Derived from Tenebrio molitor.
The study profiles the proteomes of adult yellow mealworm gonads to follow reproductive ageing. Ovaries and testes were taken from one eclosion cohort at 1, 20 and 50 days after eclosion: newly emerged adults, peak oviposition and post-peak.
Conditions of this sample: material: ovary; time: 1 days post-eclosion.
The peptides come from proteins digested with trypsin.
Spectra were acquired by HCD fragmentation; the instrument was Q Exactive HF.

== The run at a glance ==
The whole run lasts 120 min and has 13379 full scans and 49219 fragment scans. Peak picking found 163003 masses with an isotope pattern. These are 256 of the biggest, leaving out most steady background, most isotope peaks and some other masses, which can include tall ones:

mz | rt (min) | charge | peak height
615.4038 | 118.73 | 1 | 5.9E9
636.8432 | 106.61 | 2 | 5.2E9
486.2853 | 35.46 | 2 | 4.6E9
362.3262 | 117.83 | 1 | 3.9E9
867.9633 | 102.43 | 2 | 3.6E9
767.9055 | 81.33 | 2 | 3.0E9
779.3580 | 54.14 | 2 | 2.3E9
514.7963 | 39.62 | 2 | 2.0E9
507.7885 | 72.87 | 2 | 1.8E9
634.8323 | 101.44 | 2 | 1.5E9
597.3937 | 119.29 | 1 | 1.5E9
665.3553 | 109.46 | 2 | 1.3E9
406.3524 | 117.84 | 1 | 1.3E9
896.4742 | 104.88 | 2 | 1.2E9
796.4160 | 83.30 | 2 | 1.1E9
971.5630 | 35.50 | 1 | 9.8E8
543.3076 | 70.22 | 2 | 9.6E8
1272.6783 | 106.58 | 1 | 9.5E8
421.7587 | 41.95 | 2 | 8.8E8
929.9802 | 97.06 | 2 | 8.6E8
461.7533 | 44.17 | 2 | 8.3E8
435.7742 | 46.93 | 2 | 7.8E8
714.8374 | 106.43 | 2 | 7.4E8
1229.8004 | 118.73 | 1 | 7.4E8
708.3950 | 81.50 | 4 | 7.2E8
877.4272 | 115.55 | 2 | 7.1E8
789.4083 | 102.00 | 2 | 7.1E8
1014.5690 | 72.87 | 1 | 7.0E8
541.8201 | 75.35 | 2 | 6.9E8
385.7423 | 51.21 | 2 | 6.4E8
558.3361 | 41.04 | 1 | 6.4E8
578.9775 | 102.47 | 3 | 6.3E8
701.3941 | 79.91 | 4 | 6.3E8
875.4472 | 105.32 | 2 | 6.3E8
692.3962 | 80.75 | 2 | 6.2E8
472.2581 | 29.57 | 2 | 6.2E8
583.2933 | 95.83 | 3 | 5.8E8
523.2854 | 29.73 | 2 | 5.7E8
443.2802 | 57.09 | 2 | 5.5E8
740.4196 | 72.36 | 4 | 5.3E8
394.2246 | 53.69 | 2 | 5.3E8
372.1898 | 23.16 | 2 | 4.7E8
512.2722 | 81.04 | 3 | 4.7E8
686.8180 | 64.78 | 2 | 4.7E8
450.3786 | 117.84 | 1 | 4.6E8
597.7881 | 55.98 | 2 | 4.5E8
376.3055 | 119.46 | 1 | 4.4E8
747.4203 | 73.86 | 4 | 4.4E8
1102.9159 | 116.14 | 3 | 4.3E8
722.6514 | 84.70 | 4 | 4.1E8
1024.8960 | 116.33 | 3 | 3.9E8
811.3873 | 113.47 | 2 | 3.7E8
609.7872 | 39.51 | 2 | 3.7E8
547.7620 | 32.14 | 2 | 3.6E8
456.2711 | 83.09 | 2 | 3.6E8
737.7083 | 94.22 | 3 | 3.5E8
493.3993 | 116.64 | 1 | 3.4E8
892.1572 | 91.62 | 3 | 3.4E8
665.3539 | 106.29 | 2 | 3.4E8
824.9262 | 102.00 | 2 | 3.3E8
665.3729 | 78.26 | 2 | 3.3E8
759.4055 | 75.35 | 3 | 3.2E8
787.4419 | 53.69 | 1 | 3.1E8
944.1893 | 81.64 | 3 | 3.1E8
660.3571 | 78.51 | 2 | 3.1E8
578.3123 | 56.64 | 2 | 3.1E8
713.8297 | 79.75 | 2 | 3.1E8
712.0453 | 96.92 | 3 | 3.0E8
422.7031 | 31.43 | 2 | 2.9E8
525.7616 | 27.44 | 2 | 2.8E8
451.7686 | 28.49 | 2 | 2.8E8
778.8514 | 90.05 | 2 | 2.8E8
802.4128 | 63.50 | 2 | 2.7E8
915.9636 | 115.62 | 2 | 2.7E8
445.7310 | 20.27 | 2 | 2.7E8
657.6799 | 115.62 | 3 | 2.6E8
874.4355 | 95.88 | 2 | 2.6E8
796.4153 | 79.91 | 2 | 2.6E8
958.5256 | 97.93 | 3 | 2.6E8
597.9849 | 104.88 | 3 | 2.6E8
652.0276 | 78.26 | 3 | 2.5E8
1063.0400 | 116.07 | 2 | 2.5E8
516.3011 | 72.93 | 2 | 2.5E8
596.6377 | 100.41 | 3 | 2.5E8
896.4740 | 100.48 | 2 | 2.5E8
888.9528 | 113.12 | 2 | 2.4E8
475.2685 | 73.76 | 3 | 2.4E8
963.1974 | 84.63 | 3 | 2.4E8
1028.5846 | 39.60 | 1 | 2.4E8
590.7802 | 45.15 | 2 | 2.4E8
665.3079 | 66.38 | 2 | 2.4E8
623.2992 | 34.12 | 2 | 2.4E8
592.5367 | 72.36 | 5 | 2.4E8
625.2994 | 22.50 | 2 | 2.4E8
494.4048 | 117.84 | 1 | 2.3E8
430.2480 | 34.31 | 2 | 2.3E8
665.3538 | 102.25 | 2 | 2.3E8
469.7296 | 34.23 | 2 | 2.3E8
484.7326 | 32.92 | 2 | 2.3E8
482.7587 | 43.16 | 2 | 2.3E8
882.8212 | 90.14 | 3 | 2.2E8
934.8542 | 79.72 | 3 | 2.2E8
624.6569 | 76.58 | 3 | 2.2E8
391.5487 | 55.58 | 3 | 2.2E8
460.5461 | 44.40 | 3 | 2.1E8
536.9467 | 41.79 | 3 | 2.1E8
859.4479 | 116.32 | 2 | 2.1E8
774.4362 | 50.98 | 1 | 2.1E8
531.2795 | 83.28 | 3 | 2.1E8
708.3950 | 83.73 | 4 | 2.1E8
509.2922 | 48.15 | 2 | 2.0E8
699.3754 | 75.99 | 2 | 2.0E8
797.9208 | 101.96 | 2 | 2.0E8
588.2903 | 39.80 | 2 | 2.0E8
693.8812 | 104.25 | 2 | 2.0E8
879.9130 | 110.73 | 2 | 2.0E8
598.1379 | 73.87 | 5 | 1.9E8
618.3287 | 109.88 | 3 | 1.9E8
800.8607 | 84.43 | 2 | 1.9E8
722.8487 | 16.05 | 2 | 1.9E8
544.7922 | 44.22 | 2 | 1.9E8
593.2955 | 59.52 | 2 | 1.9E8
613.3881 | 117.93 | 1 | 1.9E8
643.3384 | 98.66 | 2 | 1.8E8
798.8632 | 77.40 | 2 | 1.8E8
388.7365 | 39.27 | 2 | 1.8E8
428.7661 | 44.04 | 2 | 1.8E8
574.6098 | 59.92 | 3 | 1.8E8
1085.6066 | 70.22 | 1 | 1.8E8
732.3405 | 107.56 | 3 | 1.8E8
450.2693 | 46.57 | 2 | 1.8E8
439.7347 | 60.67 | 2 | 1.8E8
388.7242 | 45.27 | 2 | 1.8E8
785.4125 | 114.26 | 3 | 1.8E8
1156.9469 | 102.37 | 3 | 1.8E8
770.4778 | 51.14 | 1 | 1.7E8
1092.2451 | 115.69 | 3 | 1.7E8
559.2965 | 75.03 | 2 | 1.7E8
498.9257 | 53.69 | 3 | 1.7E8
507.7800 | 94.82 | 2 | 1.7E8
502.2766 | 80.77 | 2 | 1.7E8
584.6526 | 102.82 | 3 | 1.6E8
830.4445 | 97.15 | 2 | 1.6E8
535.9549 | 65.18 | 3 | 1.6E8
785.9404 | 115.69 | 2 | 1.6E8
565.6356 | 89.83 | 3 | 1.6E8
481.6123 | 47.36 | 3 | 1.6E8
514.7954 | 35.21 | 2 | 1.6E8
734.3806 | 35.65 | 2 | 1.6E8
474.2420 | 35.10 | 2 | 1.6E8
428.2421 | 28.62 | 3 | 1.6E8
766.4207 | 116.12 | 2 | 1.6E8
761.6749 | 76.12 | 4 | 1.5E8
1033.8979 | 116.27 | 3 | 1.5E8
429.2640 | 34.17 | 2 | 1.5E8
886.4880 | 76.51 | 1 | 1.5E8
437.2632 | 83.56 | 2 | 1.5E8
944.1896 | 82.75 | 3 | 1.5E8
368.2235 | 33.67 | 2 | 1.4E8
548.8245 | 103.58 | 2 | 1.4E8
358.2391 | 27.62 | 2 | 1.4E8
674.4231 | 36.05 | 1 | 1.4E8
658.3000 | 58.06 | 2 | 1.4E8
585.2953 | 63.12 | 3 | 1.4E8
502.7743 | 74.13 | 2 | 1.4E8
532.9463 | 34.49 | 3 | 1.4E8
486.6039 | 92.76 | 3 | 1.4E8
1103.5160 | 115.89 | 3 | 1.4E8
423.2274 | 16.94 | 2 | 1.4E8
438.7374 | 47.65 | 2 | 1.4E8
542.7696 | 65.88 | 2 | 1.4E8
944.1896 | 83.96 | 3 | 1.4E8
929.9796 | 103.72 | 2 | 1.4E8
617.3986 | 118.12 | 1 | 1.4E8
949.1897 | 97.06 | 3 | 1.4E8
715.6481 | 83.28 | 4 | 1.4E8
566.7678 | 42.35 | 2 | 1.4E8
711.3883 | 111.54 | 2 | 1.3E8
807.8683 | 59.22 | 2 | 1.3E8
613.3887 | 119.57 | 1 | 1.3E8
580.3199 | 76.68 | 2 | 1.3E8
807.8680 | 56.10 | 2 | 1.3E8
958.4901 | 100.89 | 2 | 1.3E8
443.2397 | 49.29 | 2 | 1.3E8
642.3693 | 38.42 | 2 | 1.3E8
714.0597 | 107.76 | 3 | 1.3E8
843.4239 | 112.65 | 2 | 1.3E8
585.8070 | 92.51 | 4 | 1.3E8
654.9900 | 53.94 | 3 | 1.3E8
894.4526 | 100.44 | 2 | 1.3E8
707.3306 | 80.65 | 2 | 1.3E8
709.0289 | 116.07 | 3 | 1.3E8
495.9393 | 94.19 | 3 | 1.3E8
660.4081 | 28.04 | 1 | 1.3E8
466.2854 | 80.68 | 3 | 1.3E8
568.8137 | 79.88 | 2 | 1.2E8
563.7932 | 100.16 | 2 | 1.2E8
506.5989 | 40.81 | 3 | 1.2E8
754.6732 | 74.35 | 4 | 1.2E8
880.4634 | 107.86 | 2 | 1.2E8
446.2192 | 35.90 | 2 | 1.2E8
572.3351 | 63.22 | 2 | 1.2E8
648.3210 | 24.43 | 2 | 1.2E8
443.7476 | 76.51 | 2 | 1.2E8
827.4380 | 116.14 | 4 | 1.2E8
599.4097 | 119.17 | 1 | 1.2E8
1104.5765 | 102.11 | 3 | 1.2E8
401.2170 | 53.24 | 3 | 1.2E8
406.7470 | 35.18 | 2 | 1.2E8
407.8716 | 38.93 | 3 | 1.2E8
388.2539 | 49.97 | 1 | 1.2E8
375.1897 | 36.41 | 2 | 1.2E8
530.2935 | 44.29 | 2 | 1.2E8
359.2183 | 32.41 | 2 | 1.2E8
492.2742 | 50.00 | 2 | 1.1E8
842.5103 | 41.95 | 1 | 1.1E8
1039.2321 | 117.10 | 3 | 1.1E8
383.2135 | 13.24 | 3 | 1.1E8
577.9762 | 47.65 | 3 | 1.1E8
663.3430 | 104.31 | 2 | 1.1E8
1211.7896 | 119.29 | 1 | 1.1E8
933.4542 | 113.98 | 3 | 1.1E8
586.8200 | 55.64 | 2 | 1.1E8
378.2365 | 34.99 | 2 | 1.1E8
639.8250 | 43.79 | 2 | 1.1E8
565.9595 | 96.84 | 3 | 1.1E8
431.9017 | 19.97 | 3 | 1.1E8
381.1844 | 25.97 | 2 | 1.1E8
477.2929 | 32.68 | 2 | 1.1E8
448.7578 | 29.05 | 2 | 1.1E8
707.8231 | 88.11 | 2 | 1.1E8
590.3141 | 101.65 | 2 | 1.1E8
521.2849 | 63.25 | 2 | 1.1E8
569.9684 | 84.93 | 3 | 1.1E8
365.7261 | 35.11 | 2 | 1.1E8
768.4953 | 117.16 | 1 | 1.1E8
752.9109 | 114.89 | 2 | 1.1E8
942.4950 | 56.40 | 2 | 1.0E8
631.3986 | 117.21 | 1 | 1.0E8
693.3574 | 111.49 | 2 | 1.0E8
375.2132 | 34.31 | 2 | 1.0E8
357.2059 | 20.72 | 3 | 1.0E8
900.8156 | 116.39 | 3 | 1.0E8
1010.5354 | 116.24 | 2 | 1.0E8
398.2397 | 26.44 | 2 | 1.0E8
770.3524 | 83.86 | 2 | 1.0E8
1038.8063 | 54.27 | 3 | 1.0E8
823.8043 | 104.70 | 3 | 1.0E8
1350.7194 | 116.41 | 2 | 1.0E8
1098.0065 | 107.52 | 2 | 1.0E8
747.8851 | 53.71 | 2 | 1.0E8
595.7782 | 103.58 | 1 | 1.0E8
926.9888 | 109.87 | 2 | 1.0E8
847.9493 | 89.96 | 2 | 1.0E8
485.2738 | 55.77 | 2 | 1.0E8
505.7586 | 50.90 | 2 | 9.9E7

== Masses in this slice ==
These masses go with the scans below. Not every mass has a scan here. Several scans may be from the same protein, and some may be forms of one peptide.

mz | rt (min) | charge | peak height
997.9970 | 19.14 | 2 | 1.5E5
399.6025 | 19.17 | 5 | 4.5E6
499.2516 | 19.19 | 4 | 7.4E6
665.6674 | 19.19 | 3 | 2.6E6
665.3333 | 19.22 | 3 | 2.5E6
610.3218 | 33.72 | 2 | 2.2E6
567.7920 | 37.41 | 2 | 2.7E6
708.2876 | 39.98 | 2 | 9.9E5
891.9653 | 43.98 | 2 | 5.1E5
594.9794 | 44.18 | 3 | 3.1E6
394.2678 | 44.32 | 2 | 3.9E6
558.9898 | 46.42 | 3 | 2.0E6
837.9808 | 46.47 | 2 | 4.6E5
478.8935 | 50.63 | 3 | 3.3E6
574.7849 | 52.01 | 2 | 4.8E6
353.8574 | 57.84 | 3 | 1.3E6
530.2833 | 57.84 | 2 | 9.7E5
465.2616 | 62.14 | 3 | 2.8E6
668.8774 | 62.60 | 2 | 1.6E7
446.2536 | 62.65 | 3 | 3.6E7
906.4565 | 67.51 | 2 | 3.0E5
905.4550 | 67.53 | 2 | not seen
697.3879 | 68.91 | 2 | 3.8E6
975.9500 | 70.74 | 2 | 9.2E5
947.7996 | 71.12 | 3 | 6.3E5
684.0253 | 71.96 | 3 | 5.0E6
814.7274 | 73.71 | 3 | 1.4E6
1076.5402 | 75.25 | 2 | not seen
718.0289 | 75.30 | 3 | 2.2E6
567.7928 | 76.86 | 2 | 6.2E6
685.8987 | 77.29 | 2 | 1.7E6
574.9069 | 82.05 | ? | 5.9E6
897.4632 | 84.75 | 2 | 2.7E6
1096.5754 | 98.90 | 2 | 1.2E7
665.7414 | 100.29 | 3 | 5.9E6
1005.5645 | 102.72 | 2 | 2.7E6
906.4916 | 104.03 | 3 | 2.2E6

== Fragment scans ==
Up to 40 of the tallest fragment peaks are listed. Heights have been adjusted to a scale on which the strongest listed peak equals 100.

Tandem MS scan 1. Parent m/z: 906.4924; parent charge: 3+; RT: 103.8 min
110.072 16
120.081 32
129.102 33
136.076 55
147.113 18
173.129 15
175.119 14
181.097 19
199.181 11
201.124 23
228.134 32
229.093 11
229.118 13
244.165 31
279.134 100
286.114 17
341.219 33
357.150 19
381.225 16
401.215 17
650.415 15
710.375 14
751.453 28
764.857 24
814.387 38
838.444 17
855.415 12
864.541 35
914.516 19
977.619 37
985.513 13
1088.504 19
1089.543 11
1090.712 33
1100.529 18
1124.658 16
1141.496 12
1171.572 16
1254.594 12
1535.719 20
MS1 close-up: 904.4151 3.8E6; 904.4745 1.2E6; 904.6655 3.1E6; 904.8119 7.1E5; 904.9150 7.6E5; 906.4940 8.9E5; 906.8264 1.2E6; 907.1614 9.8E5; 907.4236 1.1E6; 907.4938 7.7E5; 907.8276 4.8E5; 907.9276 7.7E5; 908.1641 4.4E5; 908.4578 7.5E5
Labelled peaks: y1 = 147.113; y2 = 244.165; y3 = 381.225; y7 = 751.453; y8 = 864.541; y9 = 977.619; y10 = 1090.712; b2 = 229.118; b6 = 710.375; b7 = 838.444; b8 = 985.513; b9 = 1100.529; b10 = 1171.572; b13++ = 764.857; b14++ = 814.387; y1-H2O = 129.102; a2 = 201.124; int VQ = 228.134; immonium H = 110.072; immonium F = 120.081
Ranking: {"VEERPVQFDAQDNVIILTGVIHPK": "confident, 99%"}

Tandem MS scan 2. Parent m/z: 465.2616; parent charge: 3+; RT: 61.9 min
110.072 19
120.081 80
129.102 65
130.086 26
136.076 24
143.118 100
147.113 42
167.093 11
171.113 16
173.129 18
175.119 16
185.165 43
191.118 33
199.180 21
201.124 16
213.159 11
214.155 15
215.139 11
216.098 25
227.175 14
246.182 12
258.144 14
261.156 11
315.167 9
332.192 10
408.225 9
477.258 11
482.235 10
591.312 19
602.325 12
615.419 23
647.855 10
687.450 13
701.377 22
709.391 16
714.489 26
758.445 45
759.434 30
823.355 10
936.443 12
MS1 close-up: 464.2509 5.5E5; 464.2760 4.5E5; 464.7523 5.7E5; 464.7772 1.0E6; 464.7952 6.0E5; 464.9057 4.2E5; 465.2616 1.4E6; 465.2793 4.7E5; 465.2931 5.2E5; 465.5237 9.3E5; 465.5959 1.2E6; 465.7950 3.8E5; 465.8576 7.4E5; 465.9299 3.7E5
Labelled peaks: y1 = 147.113; y2 = 246.182; y7 = 759.434; y8++ = 477.258; y10++ = 591.312; y11++ = 647.855; b2 = 213.159; y1-H2O = 129.102; y1-NH3 = 130.086; a2 = 185.165; immonium H = 110.072
Ranking: {"VIDLH(cam)SPSEIVK": "fairly confident, 85%", "anything else": "doubtful, 15%"}

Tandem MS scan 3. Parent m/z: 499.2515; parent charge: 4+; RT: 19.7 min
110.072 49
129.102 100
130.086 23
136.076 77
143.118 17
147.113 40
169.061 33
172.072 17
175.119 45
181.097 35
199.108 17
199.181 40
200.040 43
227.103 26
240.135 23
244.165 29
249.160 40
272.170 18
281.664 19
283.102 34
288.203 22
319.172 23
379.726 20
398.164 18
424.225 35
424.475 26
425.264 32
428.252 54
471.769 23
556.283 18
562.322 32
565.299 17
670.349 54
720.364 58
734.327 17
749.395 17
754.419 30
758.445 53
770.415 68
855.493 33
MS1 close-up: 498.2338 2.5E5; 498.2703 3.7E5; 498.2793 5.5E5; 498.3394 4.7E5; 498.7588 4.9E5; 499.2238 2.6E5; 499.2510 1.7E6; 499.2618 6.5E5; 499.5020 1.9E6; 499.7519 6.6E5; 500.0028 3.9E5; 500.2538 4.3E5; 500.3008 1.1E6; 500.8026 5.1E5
Labelled peaks: y1 = 175.119; y2 = 288.203; y3 = 425.264; y4 = 562.322; y4++ = 281.664; y6 = 758.445; y6++ = 379.726; y7 = 855.493; y7++ = 428.252; y8++ = 471.769; y12++ = 670.349; y15+++ = 565.299; y15++++ = 424.225; b4 = 398.164; b2-H2O = 169.061; b3-H2O = 283.102; immonium H = 110.072; y15++++ isotope = 424.475
Ranking: {"EGNPEKPGQDSPPVHHIR": "confident, 99%"}

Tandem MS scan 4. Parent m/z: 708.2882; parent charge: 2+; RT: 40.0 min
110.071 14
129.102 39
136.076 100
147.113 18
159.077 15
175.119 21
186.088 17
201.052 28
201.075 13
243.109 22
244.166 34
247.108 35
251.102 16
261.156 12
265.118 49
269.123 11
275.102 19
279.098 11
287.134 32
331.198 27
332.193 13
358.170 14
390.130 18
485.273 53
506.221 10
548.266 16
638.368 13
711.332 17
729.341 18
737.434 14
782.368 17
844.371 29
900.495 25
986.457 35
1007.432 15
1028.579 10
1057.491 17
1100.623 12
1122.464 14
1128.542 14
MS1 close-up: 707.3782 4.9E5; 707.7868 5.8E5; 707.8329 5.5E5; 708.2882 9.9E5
Labelled peaks: y1 = 147.113; y2 = 244.166; y3 = 331.198; y5 = 485.273; y7 = 729.341; y8 = 844.371; y9 = 1007.432; y10 = 1122.464; y1-H2O = 129.102; y7-H2O = 711.332; b2-H2O = 275.102; b3-H2O = 390.130; a2 = 265.118; int YD-CO = 251.102; int YD = 279.098; immonium Y = 136.076
Ranking: {"EYDYDDEPGSPK via the M+1 peak": "confident, 99%"}

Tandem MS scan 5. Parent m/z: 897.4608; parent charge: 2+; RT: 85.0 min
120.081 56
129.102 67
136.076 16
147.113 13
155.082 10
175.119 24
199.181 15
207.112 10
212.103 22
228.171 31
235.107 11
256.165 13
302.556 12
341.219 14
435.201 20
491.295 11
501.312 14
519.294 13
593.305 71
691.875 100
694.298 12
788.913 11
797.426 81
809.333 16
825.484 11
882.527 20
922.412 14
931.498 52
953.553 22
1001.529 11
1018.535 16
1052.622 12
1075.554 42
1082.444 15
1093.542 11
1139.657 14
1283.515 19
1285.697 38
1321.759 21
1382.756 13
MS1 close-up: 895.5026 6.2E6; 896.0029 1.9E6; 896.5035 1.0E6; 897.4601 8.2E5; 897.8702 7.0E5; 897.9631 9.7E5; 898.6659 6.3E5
Labelled peaks: y1 = 175.119; y5 = 593.305; y8 = 931.498; y9 = 1018.535; y10 = 1075.554; y12 = 1285.697; y13 = 1382.756; y13++ = 691.875; y16++ = 797.426; y16-NH3++ = 788.913; int PG = 155.082; int PGG = 212.103; int PGGPPL = 519.294; immonium Y = 136.076
Ranking: {"AEPGGPPLGSPQLPGYTR": "fairly confident, 90%"}

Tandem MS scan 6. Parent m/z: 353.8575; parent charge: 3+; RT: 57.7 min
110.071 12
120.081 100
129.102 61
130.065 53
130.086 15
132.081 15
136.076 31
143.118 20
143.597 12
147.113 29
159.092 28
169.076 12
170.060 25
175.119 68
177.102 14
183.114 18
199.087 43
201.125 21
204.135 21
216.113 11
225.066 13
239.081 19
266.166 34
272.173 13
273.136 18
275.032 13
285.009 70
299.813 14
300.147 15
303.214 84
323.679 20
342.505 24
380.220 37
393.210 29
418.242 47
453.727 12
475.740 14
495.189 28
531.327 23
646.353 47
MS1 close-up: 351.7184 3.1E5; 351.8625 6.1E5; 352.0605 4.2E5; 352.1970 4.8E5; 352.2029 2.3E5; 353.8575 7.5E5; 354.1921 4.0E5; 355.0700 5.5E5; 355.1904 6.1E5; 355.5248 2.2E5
Labelled peaks: y1 = 175.119; y2 = 303.214; y3 = 418.242; y4 = 531.327; y4++ = 266.166; y5 = 646.353; y5++ = 323.679; y6++ = 380.220; y2-NH3++ = 143.597; a2 = 273.136; immonium W = 159.092
Ranking: {"NWLDLDKR": "confident, 99%"}

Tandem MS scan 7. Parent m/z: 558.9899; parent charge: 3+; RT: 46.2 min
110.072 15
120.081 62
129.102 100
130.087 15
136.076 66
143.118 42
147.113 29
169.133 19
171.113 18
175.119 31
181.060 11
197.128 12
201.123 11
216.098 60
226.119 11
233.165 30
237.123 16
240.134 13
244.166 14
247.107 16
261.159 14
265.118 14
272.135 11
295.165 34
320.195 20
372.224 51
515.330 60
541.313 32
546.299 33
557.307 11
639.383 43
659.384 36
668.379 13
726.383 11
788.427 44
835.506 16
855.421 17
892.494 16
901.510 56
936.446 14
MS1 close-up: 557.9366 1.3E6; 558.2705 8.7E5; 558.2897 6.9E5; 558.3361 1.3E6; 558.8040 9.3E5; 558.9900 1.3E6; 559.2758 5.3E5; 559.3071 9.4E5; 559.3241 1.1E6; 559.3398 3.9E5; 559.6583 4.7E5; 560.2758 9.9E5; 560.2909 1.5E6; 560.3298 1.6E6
Labelled peaks: y1 = 147.113; y4 = 372.224; y7 = 639.383; y7++ = 320.195; y9 = 835.506; b8 = 668.379; y1-H2O = 129.102; y1-NH3 = 130.087; y2-NH3 = 201.123
Ranking: {"TAKPGAAAATPVPAVPGAK": "fairly confident, 90%"}

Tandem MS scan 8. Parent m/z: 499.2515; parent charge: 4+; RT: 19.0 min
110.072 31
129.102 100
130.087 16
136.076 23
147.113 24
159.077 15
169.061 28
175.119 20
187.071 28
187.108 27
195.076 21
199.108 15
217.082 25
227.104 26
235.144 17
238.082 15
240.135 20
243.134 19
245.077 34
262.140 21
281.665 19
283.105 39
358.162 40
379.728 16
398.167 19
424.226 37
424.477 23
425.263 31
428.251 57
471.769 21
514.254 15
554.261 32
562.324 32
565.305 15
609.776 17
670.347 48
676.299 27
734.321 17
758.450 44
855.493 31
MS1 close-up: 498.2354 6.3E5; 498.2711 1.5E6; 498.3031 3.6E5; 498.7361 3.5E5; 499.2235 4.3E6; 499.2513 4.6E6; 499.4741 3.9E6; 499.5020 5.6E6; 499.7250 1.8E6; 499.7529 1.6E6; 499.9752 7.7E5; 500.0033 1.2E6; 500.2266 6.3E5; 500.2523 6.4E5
The same precursor as scan 3. Shared peaks include scan 3's y6, y6++, y7, y7++, y8++, y12++, y15+++ and y15++++.
Labelled peaks: y1 = 175.119; y3 = 425.263; y4 = 562.324; y4++ = 281.665; y6 = 758.450; y6++ = 379.728; y7 = 855.493; y7++ = 428.251; y8++ = 471.769; y12++ = 670.347; y15+++ = 565.305; y15++++ = 424.226; b2 = 187.071; b4 = 398.167; b2-H2O = 169.061; b3-H2O = 283.105; b12-H2O++ = 609.776; a2 = 159.077; int PE-CO = 199.108; int PE = 227.104; immonium H = 110.072; y15++++ isotope = 424.477
Ranking: {"EGNPEKPGQDSPPVHHIR": "confident, 99%"}

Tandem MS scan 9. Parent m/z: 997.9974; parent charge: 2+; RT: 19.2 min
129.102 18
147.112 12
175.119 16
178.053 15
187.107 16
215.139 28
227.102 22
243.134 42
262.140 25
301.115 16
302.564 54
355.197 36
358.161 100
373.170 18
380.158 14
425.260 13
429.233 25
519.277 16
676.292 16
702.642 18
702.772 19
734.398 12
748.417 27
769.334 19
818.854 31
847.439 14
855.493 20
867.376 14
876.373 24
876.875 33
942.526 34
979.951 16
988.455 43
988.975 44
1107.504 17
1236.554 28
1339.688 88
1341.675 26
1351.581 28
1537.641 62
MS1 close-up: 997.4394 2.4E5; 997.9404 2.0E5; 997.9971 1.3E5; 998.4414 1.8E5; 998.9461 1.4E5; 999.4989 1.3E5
Labelled peaks: y1 = 175.119; y3 = 425.260; y7 = 855.493; y8 = 942.526; y12 = 1339.688; y13++ = 734.398; y15++ = 847.439; b3 = 301.115; b12 = 1236.554; b4-H2O = 380.158; precursor-NH3++ = 988.975; int PEK = 355.197
Ranking: {"EGNPEKPGQDSPPVHHIR via the M+1 peak": "fairly confident, 90%"}

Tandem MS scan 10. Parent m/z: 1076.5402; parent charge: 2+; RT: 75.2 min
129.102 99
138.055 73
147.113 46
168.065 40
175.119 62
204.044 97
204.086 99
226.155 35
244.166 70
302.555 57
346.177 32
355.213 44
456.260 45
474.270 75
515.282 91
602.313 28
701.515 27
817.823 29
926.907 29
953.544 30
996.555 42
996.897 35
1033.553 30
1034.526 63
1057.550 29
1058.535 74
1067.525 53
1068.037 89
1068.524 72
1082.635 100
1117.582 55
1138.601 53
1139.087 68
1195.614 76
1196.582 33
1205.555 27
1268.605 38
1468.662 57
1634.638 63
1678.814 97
Labelled peaks: y1 = 147.113; y2 = 244.166; y5 = 515.282; y6 = 602.313; y13 = 1468.662; y15 = 1678.814; b2 = 226.155; b4 = 474.270; y1-H2O = 129.102; b3-H2O = 355.213; b4-H2O = 456.260; precursor-H2O++ = 1067.525; int PFT = 346.177
Ranking: {"KPFTPIGFNYEQQSPSSPK": "fairly confident, 90%"}

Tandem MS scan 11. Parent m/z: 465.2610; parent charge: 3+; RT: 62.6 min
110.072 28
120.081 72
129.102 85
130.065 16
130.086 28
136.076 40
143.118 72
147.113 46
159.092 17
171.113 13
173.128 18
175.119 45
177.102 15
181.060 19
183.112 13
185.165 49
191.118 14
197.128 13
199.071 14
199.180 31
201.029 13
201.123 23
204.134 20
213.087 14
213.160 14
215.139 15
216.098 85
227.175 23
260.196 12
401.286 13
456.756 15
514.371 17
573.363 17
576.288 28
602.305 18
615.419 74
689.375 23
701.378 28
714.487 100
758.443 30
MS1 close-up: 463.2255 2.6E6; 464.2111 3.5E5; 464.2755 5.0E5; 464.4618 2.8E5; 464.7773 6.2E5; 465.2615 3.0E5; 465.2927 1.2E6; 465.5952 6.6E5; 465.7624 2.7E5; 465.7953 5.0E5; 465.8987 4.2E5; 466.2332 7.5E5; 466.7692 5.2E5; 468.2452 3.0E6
Labelled peaks: y1 = 147.113; b2 = 213.160; y1-H2O = 129.102; y1-NH3 = 130.086; a2 = 185.165; immonium H = 110.072
Ranking: {"VIDLH(cam)SPSEIVK": "doubtful, 15%", "VIDLHSPSE(cam)IVK": "doubtful, 15%", "VID(cam)LHSPSEIVK": "doubtful, 5%", "anything else": "leaning, 65%"}
These differ only in where the modification sits.

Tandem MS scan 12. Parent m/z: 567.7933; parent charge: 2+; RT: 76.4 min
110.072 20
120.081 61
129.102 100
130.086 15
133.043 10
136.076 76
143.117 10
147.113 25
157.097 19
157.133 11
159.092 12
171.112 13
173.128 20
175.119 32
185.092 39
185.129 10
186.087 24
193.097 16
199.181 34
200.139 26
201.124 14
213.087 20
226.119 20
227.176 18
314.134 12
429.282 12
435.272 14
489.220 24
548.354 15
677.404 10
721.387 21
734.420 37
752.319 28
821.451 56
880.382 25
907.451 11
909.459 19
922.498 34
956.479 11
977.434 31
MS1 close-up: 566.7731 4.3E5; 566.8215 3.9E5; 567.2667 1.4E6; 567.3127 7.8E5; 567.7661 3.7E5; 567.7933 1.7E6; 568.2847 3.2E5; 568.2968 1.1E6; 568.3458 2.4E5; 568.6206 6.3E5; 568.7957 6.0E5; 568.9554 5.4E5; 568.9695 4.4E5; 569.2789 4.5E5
Labelled peaks: y1 = 175.119; y3 = 435.272; y4 = 548.354; y5 = 677.404; y6 = 734.420; y7 = 821.451; y8 = 922.498; b2 = 213.087; b3 = 314.134; a2 = 185.092; immonium F = 120.081
Ranking: {"DPTSGEILFR": "confident, 99%"}

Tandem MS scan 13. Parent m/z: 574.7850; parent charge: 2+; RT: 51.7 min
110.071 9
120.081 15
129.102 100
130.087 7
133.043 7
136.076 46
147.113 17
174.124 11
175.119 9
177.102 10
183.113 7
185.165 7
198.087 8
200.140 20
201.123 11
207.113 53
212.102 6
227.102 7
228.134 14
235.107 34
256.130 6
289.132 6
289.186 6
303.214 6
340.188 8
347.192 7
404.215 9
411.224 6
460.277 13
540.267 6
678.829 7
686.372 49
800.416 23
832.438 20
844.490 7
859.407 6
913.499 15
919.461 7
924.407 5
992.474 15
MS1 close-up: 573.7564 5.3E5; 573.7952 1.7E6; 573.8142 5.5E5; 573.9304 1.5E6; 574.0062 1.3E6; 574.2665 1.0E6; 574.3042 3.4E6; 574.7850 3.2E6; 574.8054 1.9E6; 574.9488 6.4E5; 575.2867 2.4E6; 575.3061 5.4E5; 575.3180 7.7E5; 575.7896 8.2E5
Labelled peaks: y1 = 147.113; y3 = 289.186; y4 = 404.215; y8 = 832.438; y9 = 992.474; y1-NH3 = 130.087; y2-H2O = 200.140; y2-NH3 = 201.123; a1 = 129.102; a2 = 289.132; immonium C(cam) = 133.043
Ranking: {"(cam)-VC(cam)SDLIDAAK": "fairly confident, 90%"}

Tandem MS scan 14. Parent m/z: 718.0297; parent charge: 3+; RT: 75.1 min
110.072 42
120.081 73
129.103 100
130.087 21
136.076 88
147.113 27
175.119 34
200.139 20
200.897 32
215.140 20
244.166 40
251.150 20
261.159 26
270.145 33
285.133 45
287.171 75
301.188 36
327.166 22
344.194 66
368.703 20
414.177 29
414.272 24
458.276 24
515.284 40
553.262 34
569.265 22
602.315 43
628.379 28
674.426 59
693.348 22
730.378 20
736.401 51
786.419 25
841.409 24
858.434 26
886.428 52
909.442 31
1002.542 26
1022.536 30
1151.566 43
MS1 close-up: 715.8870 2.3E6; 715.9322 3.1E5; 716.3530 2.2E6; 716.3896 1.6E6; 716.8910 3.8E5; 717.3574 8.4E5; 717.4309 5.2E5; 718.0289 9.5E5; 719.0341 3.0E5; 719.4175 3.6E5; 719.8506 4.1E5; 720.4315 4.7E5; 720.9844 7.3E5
Same neutral mass as scan 10, in a different charge state and at about the same time. Recurring here: that scan's y1, y2, y5 and y6.
Labelled peaks: y1 = 147.113; y2 = 244.166; y5 = 515.284; y6 = 602.315; y7 = 730.378; y8 = 858.434; b9 = 1002.542; y1-H2O = 129.103; y1-NH3 = 130.087; y8-NH3 = 841.409; immonium F = 120.081; immonium Y = 136.076
Ranking: {"KPFTPIGFNYEQQSPSSPK": "fairly confident, 90%"}
Probable second peptide in the scan: FHELGSFLDNTR [z=2] - y1 = 175.119; b2 = 285.133; b3 = 414.177; y8 = 909.442; y9 = 1022.536; y10 = 1151.566

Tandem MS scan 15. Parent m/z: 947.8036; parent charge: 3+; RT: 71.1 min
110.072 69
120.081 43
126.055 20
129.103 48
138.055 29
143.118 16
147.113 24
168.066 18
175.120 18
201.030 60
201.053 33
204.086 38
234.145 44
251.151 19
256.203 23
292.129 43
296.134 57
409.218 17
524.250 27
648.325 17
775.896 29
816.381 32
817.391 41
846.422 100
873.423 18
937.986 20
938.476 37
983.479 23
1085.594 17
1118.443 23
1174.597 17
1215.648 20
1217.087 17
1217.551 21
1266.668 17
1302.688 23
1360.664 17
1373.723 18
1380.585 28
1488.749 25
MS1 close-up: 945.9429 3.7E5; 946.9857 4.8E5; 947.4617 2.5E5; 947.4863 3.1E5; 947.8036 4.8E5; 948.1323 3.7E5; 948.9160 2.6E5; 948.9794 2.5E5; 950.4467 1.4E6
Labelled peaks: y1 = 147.113; y2 = 234.145; y6 = 648.325; y8 = 846.422; y9 = 983.479; y12 = 1266.668; b3 = 296.134; b4 = 409.218; b5 = 524.250; b16++ = 816.381; y1-H2O = 129.103; immonium H = 110.072
Ranking: {"TGHLDLENGHVDQSAGILHPTGEIDSK via the M+1 peak": "leaning, 75%", "TGHLDLEN(deam)GHVDQSAGILHPTGEIDSK": "doubtful, 15%"}
Either deamidation, or the instrument picked a heavier isotope.

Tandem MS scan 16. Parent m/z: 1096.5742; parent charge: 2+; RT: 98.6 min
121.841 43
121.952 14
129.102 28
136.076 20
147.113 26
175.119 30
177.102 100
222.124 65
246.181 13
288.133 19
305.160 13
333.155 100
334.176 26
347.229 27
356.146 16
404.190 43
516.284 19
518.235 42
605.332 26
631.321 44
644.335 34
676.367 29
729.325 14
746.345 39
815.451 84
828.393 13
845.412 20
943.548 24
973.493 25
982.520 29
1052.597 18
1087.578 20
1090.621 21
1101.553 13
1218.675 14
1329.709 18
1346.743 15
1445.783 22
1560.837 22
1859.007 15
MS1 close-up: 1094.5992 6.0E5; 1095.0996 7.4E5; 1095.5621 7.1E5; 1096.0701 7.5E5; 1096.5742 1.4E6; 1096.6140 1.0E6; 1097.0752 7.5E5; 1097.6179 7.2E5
Labelled peaks: y1 = 147.113; y6 = 644.335; y9 = 973.493; b3 = 334.176; b13 = 1329.709; y1-H2O = 129.102; b8-H2O = 828.393; immonium Y = 136.076
Ranking: {"YGLVDPSNGTVIITDPTNGQK via the M+3 peak": "tentative, 55%", "anything else": "tentative, 45%"}

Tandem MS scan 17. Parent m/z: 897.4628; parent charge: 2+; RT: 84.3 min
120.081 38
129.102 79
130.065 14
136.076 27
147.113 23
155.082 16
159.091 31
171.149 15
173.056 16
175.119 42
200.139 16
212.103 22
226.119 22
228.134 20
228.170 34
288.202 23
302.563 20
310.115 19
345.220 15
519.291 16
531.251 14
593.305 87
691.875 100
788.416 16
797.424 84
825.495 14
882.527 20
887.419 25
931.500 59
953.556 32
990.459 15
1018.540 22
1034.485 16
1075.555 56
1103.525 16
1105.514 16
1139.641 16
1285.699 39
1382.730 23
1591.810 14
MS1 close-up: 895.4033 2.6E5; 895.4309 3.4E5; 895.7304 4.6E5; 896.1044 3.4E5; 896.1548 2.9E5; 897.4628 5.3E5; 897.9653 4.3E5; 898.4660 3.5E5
The same precursor as scan 5. The peaks in common include scan 5's y1, y5, y8, y9, y10, y12, y13++ and y16++.
Labelled peaks: y1 = 175.119; y5 = 593.305; y8 = 931.500; y9 = 1018.540; y10 = 1075.555; y12 = 1285.699; y13++ = 691.875; y16++ = 797.424; y16-H2O++ = 788.416; int PG = 155.082; int PGG = 212.103; int PQ = 226.119; int PGGPPL = 519.291; immonium Y = 136.076
Ranking: {"AEPGGPPLGSPQLPGYTR": "fairly confident, 90%"}

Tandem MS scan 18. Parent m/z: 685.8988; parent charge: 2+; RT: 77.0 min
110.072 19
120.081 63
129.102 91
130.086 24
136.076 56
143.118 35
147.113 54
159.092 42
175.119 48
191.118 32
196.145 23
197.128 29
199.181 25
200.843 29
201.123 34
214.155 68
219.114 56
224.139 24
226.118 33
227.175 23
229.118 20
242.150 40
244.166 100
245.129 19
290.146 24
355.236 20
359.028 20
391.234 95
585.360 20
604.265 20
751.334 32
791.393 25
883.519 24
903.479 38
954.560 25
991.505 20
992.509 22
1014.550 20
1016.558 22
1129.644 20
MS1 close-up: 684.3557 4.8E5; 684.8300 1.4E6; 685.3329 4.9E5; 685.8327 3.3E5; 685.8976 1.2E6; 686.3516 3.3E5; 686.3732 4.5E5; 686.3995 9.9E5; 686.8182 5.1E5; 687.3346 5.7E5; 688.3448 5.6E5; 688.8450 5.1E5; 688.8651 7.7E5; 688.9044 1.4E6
Labelled peaks: y1 = 147.113; y2 = 244.166; y9 = 903.479; y10 = 1016.558; y11 = 1129.644; b2 = 242.150; b3 = 355.236; y1-H2O = 129.102; y1-NH3 = 130.086; b2-H2O = 224.139; a2 = 214.155
Ranking: {"QIIITSGSVIDPK": "fairly confident, 90%"}

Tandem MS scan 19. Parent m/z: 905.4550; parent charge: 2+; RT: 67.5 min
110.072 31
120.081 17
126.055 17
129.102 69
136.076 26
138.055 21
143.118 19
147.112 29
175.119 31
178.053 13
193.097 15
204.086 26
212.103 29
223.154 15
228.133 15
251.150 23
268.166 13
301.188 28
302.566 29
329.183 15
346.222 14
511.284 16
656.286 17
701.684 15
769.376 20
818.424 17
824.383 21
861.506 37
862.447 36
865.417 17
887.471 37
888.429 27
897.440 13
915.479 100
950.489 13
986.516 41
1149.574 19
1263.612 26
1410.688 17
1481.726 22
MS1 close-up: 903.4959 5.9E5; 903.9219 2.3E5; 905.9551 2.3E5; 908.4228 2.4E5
Labelled peaks: y1 = 147.112; y7 = 818.424; y8 = 915.479; y9 = 986.516; y10 = 1149.574; y11 = 1263.612; y12 = 1410.688; y13 = 1481.726; b4 = 329.183; b8 = 824.383; y1-H2O = 129.102; b3-H2O = 212.103; a4 = 301.188; int GVA = 228.133; int PGEEDK = 656.286; immonium F = 120.081; immonium Y = 136.076
Ranking: {"ATGVAFNYAPGEEDKLK": "confident, 99%"}

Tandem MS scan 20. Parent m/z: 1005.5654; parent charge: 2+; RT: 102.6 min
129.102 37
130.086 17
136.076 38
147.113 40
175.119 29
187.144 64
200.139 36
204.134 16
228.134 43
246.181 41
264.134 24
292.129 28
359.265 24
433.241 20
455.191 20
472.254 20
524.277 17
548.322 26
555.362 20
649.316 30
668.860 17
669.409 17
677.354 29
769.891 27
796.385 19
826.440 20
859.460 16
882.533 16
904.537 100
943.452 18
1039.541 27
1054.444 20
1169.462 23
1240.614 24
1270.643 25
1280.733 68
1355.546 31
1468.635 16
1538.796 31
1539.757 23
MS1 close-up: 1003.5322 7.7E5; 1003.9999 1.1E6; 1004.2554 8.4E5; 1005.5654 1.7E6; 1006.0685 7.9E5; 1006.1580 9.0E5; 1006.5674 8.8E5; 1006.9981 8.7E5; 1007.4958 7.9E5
Labelled peaks: y1 = 147.113; y2 = 246.181; y3 = 359.265; y16++ = 904.537; b4 = 472.254; b9 = 1039.541; b11 = 1240.614; b12++ = 677.354; b14 = 1538.796; b14++ = 769.891; b15++ = 826.440; y1-H2O = 129.102; y1-NH3 = 130.086
Ranking: {"SDIRPIEIDSNLGQIIVK": "confident, 99%"}

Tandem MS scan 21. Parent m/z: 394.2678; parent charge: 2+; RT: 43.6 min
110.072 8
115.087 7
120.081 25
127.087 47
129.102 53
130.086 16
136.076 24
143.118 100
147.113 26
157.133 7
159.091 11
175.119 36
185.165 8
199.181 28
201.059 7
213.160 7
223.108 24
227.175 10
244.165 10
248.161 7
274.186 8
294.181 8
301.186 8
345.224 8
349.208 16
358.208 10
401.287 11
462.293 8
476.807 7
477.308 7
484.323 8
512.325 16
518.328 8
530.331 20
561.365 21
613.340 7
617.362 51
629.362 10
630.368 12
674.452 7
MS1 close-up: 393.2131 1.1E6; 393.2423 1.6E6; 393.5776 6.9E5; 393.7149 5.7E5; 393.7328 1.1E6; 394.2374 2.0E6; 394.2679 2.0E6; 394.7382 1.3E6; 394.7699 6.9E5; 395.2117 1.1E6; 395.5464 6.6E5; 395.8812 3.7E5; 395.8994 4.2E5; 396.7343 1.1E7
Labelled peaks: y1 = 147.113; y2 = 248.161; y3 = 349.208; y4 = 462.293; y5 = 561.365; y6 = 674.452; b2 = 227.175; y1-H2O = 129.102; y1-NH3 = 130.086; a2 = 199.181
Ranking: {"LLVITTK": "confident, 98%"}

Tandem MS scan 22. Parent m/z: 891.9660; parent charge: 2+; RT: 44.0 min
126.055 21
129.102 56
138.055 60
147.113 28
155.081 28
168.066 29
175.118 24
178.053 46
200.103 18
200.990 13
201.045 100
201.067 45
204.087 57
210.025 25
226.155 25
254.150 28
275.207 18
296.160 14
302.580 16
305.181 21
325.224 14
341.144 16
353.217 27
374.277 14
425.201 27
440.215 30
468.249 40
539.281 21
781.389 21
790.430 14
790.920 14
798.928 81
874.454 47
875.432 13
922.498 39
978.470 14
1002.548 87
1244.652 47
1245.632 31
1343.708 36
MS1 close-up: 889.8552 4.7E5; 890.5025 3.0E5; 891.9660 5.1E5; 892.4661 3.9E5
Labelled peaks: y1 = 147.113; y2 = 275.207; y3 = 374.277; y9 = 1002.548; y11 = 1244.652; y12 = 1343.708; y15++ = 798.928; b4 = 341.144; b5 = 440.215; b6 = 539.281; b8 = 781.389; y1-H2O = 129.102; y15-NH3++ = 790.430; int PGV = 254.150; int PGVV = 353.217
Ranking: {"ADPGVVNQPTSVEDVKK": "confident, 99%"}

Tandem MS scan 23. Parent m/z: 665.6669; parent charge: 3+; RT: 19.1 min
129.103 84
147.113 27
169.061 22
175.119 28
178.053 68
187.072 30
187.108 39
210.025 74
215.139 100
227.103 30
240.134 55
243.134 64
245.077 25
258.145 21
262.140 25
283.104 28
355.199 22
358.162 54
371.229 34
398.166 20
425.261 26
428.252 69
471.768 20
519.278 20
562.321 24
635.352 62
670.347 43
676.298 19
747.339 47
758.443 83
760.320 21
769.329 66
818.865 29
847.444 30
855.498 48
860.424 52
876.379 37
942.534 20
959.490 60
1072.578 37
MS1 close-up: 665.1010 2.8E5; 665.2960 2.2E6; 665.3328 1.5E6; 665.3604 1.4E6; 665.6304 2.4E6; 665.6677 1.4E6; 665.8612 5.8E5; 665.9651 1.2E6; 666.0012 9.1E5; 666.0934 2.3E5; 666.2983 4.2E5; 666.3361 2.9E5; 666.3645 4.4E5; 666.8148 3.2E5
Labelled peaks: y1 = 175.119; y3 = 425.261; y4 = 562.321; y6 = 758.443; y7 = 855.498; y7++ = 428.252; y8 = 942.534; y8++ = 471.768; y12++ = 670.347; y15++ = 847.444; b2 = 187.072; b4 = 398.166; b2-H2O = 169.061; b3-H2O = 283.104; int PEK = 355.199
Ranking: {"EGNPEKPGQDSPPVHHIR via the M+1 peak": "confident, 99%"}

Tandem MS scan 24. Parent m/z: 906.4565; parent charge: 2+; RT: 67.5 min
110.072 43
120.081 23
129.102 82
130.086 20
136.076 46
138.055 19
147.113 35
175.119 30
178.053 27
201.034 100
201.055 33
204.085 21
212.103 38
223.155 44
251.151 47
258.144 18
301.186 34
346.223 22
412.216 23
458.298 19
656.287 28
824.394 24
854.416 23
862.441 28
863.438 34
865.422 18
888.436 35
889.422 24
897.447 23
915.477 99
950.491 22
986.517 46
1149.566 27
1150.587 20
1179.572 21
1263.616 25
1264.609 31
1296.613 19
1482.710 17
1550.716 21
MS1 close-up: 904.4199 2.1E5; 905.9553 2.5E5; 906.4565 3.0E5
Labelled peaks: y1 = 147.113; y8 = 915.477; y9 = 986.517; y10 = 1149.566; y11 = 1263.616; b8 = 824.394; b15 = 1550.716; y1-H2O = 129.102; y1-NH3 = 130.086; b3-H2O = 212.103; int TGV = 258.144; int PGEEDK = 656.287; immonium F = 120.081; immonium Y = 136.076; y11 isotope = 1264.609
Ranking: {"ATGVAFNYAPGEEDKLK via the M+2 peak": "fairly confident, 90%"}

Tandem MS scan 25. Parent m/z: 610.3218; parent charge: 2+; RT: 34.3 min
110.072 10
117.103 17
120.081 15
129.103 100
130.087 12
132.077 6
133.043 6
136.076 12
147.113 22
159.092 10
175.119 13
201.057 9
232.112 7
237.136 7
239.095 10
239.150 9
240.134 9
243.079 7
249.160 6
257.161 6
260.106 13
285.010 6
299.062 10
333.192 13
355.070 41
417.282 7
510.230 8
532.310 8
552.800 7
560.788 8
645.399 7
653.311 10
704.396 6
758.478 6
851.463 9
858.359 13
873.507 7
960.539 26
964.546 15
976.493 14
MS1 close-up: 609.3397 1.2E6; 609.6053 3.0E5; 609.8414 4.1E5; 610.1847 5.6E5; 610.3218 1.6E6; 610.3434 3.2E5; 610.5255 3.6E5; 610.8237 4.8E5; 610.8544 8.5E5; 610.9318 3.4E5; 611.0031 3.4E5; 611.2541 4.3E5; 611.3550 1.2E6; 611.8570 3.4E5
Labelled peaks: y1 = 147.113; y4 = 417.282; y5 = 532.310; y6 = 645.399; y7 = 758.478; y8 = 873.507; y9 = 960.539; y10++ = 560.788; b2 = 260.106; y1-H2O = 129.103; y1-NH3 = 130.087; a2 = 232.112; immonium C(cam) = 133.043
Ranking: {"VC(cam)SDLIDAAKK": "confident, 99%"}

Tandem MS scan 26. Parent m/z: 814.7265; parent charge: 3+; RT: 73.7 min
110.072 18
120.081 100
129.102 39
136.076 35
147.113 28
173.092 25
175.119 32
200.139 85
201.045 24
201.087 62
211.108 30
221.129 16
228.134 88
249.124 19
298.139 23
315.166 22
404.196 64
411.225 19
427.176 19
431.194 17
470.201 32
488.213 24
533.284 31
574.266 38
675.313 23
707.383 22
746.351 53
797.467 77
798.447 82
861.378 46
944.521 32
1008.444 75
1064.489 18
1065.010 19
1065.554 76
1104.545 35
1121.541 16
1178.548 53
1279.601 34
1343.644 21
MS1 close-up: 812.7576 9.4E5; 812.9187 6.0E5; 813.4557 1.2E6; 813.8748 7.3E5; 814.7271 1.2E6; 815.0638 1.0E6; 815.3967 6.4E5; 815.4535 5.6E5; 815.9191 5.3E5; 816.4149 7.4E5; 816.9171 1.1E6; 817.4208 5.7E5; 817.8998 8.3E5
Labelled peaks: y1 = 147.113; y3 = 411.225; y9 = 1065.554; y9++ = 533.284; y11 = 1343.644; b2 = 228.134; b3 = 315.166; y1-H2O = 129.102; b2-NH3 = 211.108; b3-NH3 = 298.139; a2 = 200.139; immonium Y = 136.076
Ranking: {"NLSPAEESTGLYDPDTNKVYTK": "fairly confident, 90%"}

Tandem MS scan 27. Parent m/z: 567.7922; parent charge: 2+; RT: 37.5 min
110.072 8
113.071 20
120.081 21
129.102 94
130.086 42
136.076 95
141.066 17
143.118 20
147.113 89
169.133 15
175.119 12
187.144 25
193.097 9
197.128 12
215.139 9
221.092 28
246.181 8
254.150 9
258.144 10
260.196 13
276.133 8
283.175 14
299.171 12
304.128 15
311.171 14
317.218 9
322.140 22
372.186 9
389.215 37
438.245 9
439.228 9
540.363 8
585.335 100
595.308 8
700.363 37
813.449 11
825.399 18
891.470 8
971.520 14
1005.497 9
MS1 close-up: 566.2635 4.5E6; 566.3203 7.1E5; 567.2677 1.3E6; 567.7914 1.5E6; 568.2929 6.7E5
Labelled peaks: y1 = 147.113; y3 = 389.215; y5 = 585.335; y6 = 700.363; y7 = 813.449; y9 = 971.520; b2 = 221.092; b3 = 322.140; y1-H2O = 129.102; y1-NH3 = 130.086; y2-NH3 = 258.144; y3-NH3 = 372.186; b3-H2O = 304.128; a2 = 193.097; int PV-CO = 169.133; int TI-CO = 187.144; int PV = 197.128; int TI = 215.139; int PVN = 311.171; int PVNQ = 439.228; immonium Y = 136.076
Ranking: {"YGTIDPVNQK": "confident, 99%"}

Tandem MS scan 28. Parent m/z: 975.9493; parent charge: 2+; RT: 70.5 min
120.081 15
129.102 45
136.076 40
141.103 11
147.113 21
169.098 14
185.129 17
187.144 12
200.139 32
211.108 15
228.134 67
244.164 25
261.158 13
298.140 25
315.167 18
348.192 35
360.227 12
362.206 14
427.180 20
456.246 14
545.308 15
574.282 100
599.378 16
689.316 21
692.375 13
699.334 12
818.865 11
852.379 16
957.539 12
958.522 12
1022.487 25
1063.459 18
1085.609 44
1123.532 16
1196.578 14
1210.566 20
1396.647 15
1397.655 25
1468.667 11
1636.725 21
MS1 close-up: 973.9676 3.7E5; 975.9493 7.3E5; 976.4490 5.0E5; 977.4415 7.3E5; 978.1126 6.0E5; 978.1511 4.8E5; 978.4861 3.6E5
Against scan 26, the neutral mass is about 491.27 Da lighter. Recurring here: that scan's b2, b3 and y1. Shifted by that mass: that scan's y9 to 574.282 (y5 here), y11 to 852.379 (y7 here).
Labelled peaks: y1 = 147.113; y2 = 261.158; y3 = 362.206; y5 = 574.282; y6 = 689.316; y7 = 852.379; y9 = 1022.487; y10 = 1123.532; y11 = 1210.566; y13 = 1468.667; y15 = 1636.725; y15++ = 818.865; b2 = 228.134; b3 = 315.167; y1-H2O = 129.102; b2-NH3 = 211.108; b3-NH3 = 298.140; a2 = 200.139; int PA-CO = 141.103; int PA = 169.098; immonium Y = 136.076
Ranking: {"NLSPAEESTGLYDPDTNK": "confident, 99%"}

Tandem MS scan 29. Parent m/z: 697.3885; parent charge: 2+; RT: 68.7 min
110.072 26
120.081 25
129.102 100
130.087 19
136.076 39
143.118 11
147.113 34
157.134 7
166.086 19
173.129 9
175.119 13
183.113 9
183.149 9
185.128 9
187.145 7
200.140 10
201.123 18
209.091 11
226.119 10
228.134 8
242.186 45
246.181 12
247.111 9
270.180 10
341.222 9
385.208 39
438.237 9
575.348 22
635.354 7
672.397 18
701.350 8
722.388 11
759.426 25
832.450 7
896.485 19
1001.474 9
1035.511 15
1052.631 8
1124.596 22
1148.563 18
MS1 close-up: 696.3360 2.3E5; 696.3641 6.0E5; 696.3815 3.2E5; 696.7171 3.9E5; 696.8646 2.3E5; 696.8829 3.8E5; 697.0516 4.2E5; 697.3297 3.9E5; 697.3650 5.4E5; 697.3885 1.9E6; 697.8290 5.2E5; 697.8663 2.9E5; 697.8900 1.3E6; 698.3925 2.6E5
Same neutral mass as scan 2, in a different charge state, but 7 min later. A modification may sit on another residue here, which would move the fragments between the two sites. Recurring here: scan 2's y1, y2 and y7.
Labelled peaks: y1 = 147.113; y2 = 246.181; y6 = 672.397; y7 = 759.426; y8 = 896.485; y10 = 1124.596; b2 = 270.180; b3 = 385.208; b5 = 635.354; b6 = 722.388; b9 = 1035.511; y1-NH3 = 130.087; a1 = 129.102; a2 = 242.186; immonium H = 110.072
Ranking: {"(cam)-VIDLHSPSEIVK": "leaning, 75%", "anything else": "doubtful, 25%"}

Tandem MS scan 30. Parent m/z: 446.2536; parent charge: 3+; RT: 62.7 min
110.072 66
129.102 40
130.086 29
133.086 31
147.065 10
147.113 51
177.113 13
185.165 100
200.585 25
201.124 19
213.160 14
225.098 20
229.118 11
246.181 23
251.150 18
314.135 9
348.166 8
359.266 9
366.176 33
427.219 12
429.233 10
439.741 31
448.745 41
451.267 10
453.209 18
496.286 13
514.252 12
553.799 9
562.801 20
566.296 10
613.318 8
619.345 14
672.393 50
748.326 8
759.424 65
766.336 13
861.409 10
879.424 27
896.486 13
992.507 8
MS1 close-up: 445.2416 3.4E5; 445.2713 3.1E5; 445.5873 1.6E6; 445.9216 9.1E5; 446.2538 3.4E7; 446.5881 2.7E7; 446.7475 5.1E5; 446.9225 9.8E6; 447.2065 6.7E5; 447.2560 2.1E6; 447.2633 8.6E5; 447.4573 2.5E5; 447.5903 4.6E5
Relative to scan 2, this peptide measures about 57.02 Da lighter. Shared peaks include that scan's b2, y1, y2 and y7. Shifted by that mass, divided by the ion's charge: that scan's y8++ to 448.745, y10++ to 562.801, y11++ to 619.345.
Labelled peaks: y1 = 147.113; y2 = 246.181; y3 = 359.266; y6 = 672.393; y7 = 759.424; y8 = 896.486; y8++ = 448.745; y10++ = 562.801; y11++ = 619.345; b2 = 213.160; y1-H2O = 129.102; y1-NH3 = 130.086; y8-H2O++ = 439.741; y9-H2O++ = 496.286; y10-H2O++ = 553.799; a2 = 185.165; int ID-CO = 201.124; int HS = 225.098; int ID = 229.118; int LH = 251.150; int PSE = 314.135; int DLH = 366.176; int PSEI = 427.219; int SEIV = 429.233; int DLHS = 453.209; immonium H = 110.072
Ranking: {"VIDLHSPSEIVK": "confident, 99%"}

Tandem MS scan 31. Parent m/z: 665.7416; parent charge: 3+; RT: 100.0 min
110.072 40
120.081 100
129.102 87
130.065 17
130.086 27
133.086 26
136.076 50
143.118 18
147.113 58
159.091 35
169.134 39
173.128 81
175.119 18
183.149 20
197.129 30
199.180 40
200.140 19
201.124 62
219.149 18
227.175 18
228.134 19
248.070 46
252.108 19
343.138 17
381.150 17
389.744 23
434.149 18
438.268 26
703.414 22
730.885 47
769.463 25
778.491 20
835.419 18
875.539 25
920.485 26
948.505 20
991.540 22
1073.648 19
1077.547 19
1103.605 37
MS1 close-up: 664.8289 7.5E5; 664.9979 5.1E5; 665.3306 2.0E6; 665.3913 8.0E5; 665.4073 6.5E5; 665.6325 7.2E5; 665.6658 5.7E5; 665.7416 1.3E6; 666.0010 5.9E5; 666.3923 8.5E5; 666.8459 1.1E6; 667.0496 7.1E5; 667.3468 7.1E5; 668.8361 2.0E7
Labelled peaks: y1 = 147.113; y8 = 778.491; y8++ = 389.744; y9 = 875.539; y9++ = 438.268; y11 = 1073.648; b2 = 201.124; y1-H2O = 129.102; y1-NH3 = 130.086; a2 = 173.128
Ranking: {"SIPVSPVKLPTPPPVAPLGK via the M+1 peak": "leaning, 80%", "anything else": "doubtful, 20%"}

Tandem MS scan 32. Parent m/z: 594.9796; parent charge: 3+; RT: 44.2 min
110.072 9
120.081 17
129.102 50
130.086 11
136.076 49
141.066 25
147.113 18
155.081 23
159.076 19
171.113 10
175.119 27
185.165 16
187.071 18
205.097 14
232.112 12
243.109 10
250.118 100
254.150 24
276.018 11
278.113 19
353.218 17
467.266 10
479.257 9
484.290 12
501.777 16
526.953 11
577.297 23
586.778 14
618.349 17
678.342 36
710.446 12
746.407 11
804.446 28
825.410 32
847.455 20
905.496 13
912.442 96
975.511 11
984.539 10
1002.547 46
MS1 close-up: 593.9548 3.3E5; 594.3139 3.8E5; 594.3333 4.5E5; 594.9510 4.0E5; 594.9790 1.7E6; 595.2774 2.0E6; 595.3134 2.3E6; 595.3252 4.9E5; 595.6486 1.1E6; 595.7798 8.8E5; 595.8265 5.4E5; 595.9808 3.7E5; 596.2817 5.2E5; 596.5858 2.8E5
Labelled peaks: y1 = 147.113; y5 = 618.349; y7 = 804.446; y8 = 905.496; y9 = 1002.547; y9++ = 501.777; b2 = 187.071; y1-H2O = 129.102; y1-NH3 = 130.086; y9-H2O = 984.539; a2 = 159.076; int PGV = 254.150; int PGVV = 353.218
Ranking: {"ADPGVVNQPTSVEDVKK": "fairly confident, 90%"}

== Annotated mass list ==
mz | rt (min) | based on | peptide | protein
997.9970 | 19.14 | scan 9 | EGNPEKPGQDSPPVHHIR via the M+1 peak | Moesin/ezrin/radixin homolog 1 (A0A8J6LA58)
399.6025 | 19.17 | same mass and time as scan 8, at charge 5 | EGNPEKPGQDSPPVHHIR | Moesin/ezrin/radixin homolog 1 (A0A8J6LA58)
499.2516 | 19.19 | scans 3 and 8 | EGNPEKPGQDSPPVHHIR | Moesin/ezrin/radixin homolog 1 (A0A8J6LA58)
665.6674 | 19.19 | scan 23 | EGNPEKPGQDSPPVHHIR via the M+1 peak | Moesin/ezrin/radixin homolog 1 (A0A8J6LA58)
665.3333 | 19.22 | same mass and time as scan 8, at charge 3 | EGNPEKPGQDSPPVHHIR | Moesin/ezrin/radixin homolog 1 (A0A8J6LA58)
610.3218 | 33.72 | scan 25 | VC(cam)SDLIDAAKK | Moesin/ezrin/radixin homolog 1 (A0A8J6LA58)
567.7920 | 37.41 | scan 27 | YGTIDPVNQK | Moesin/ezrin/radixin homolog 1 (A0A8J6LA58)
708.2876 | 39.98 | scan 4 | EYDYDDEPGSPK via the M+1 peak | Moesin/ezrin/radixin homolog 1 (A0A8J6LA58)
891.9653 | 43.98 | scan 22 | ADPGVVNQPTSVEDVKK | Moesin/ezrin/radixin homolog 1 (A0A8J6LA58)
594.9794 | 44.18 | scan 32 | ADPGVVNQPTSVEDVKK | Moesin/ezrin/radixin homolog 1 (A0A8J6LA58)
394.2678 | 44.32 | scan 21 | LLVITTK | Moesin/ezrin/radixin homolog 1 (A0A8J6LA58)
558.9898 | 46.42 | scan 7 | TAKPGAAAATPVPAVPGAK | Moesin/ezrin/radixin homolog 1 (A0A8J6LA58)
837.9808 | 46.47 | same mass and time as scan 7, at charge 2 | TAKPGAAAATPVPAVPGAK | Moesin/ezrin/radixin homolog 1 (A0A8J6LA58)
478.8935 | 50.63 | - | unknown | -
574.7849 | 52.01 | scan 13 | (cam)-VC(cam)SDLIDAAK | Moesin/ezrin/radixin homolog 1 (A0A8J6LA58)
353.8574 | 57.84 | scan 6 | NWLDLDKR | Moesin/ezrin/radixin homolog 1 (A0A8J6LA58)
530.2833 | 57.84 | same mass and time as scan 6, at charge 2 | NWLDLDKR | Moesin/ezrin/radixin homolog 1 (A0A8J6LA58)
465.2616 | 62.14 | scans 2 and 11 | VIDLH(cam)SPSEIVK | Moesin/ezrin/radixin homolog 1 (A0A8J6LA58)
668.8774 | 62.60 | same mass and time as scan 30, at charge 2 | VIDLHSPSEIVK | Moesin/ezrin/radixin homolog 1 (A0A8J6LA58)
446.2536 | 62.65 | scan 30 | VIDLHSPSEIVK | Moesin/ezrin/radixin homolog 1 (A0A8J6LA58)
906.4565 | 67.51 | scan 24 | ATGVAFNYAPGEEDKLK via the M+2 peak | Moesin/ezrin/radixin homolog 1 (A0A8J6LA58)
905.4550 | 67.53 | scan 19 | ATGVAFNYAPGEEDKLK | Moesin/ezrin/radixin homolog 1 (A0A8J6LA58)
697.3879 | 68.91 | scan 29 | (cam)-VIDLHSPSEIVK (uncertain) | Moesin/ezrin/radixin homolog 1 (A0A8J6LA58), if the peptide is right
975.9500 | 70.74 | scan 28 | NLSPAEESTGLYDPDTNK | Moesin/ezrin/radixin homolog 1 (A0A8J6LA58)
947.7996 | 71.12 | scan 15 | TGHLDLENGHVDQSAGILHPTGEIDSK via the M+1 peak (uncertain) | Moesin/ezrin/radixin homolog 1 (A0A8J6LA58)
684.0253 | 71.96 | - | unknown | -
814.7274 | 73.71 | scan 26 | NLSPAEESTGLYDPDTNKVYTK | Moesin/ezrin/radixin homolog 1 (A0A8J6LA58)
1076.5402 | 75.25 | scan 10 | KPFTPIGFNYEQQSPSSPK | Moesin/ezrin/radixin homolog 1 (A0A8J6LA58)
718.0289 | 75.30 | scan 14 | KPFTPIGFNYEQQSPSSPK | Moesin/ezrin/radixin homolog 1 (A0A8J6LA58)
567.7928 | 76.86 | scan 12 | DPTSGEILFR | Moesin/ezrin/radixin homolog 1 (A0A8J6LA58)
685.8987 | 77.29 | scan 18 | QIIITSGSVIDPK | Moesin/ezrin/radixin homolog 1 (A0A8J6LA58)
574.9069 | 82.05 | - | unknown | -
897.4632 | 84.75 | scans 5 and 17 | AEPGGPPLGSPQLPGYTR | Moesin/ezrin/radixin homolog 1 (A0A8J6LA58)
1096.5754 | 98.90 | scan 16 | YGLVDPSNGTVIITDPTNGQK via the M+3 peak (uncertain) | Moesin/ezrin/radixin homolog 1 (A0A8J6LA58), if the peptide is right
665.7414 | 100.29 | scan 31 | SIPVSPVKLPTPPPVAPLGK via the M+1 peak (uncertain) | Moesin/ezrin/radixin homolog 1 (A0A8J6LA58), if the peptide is right
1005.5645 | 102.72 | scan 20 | SDIRPIEIDSNLGQIIVK | Moesin/ezrin/radixin homolog 1 (A0A8J6LA58)
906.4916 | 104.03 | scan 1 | VEERPVQFDAQDNVIILTGVIHPK | Moesin/ezrin/radixin homolog 1 (A0A8J6LA58)

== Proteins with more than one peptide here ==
- Scans 1, 2, 3, 4, 5, 6, 7, 8, 9, 10, 12, 13, 14, 15, 17, 18, 19, 20, 21, 22, 23, 24, 25, 26, 27, 28, 30 and 32: 20 peptides of Moesin/ezrin/radixin homolog 1 (GEV33_008956, A0A8J6LA58). These scans cover residues 509-526, 540-550, 593-604, 702-709, 1123-1171, 1185-1201, 1232-1250, 1329-1341, 1417-1426, 1437-1454, 1544-1567, 1607-1628, 1657-1666, 1693-1709, 1735-1741 and 1746-1772 of its 3252 residues. Scans 11, 16, 29 and 31 may belong here too.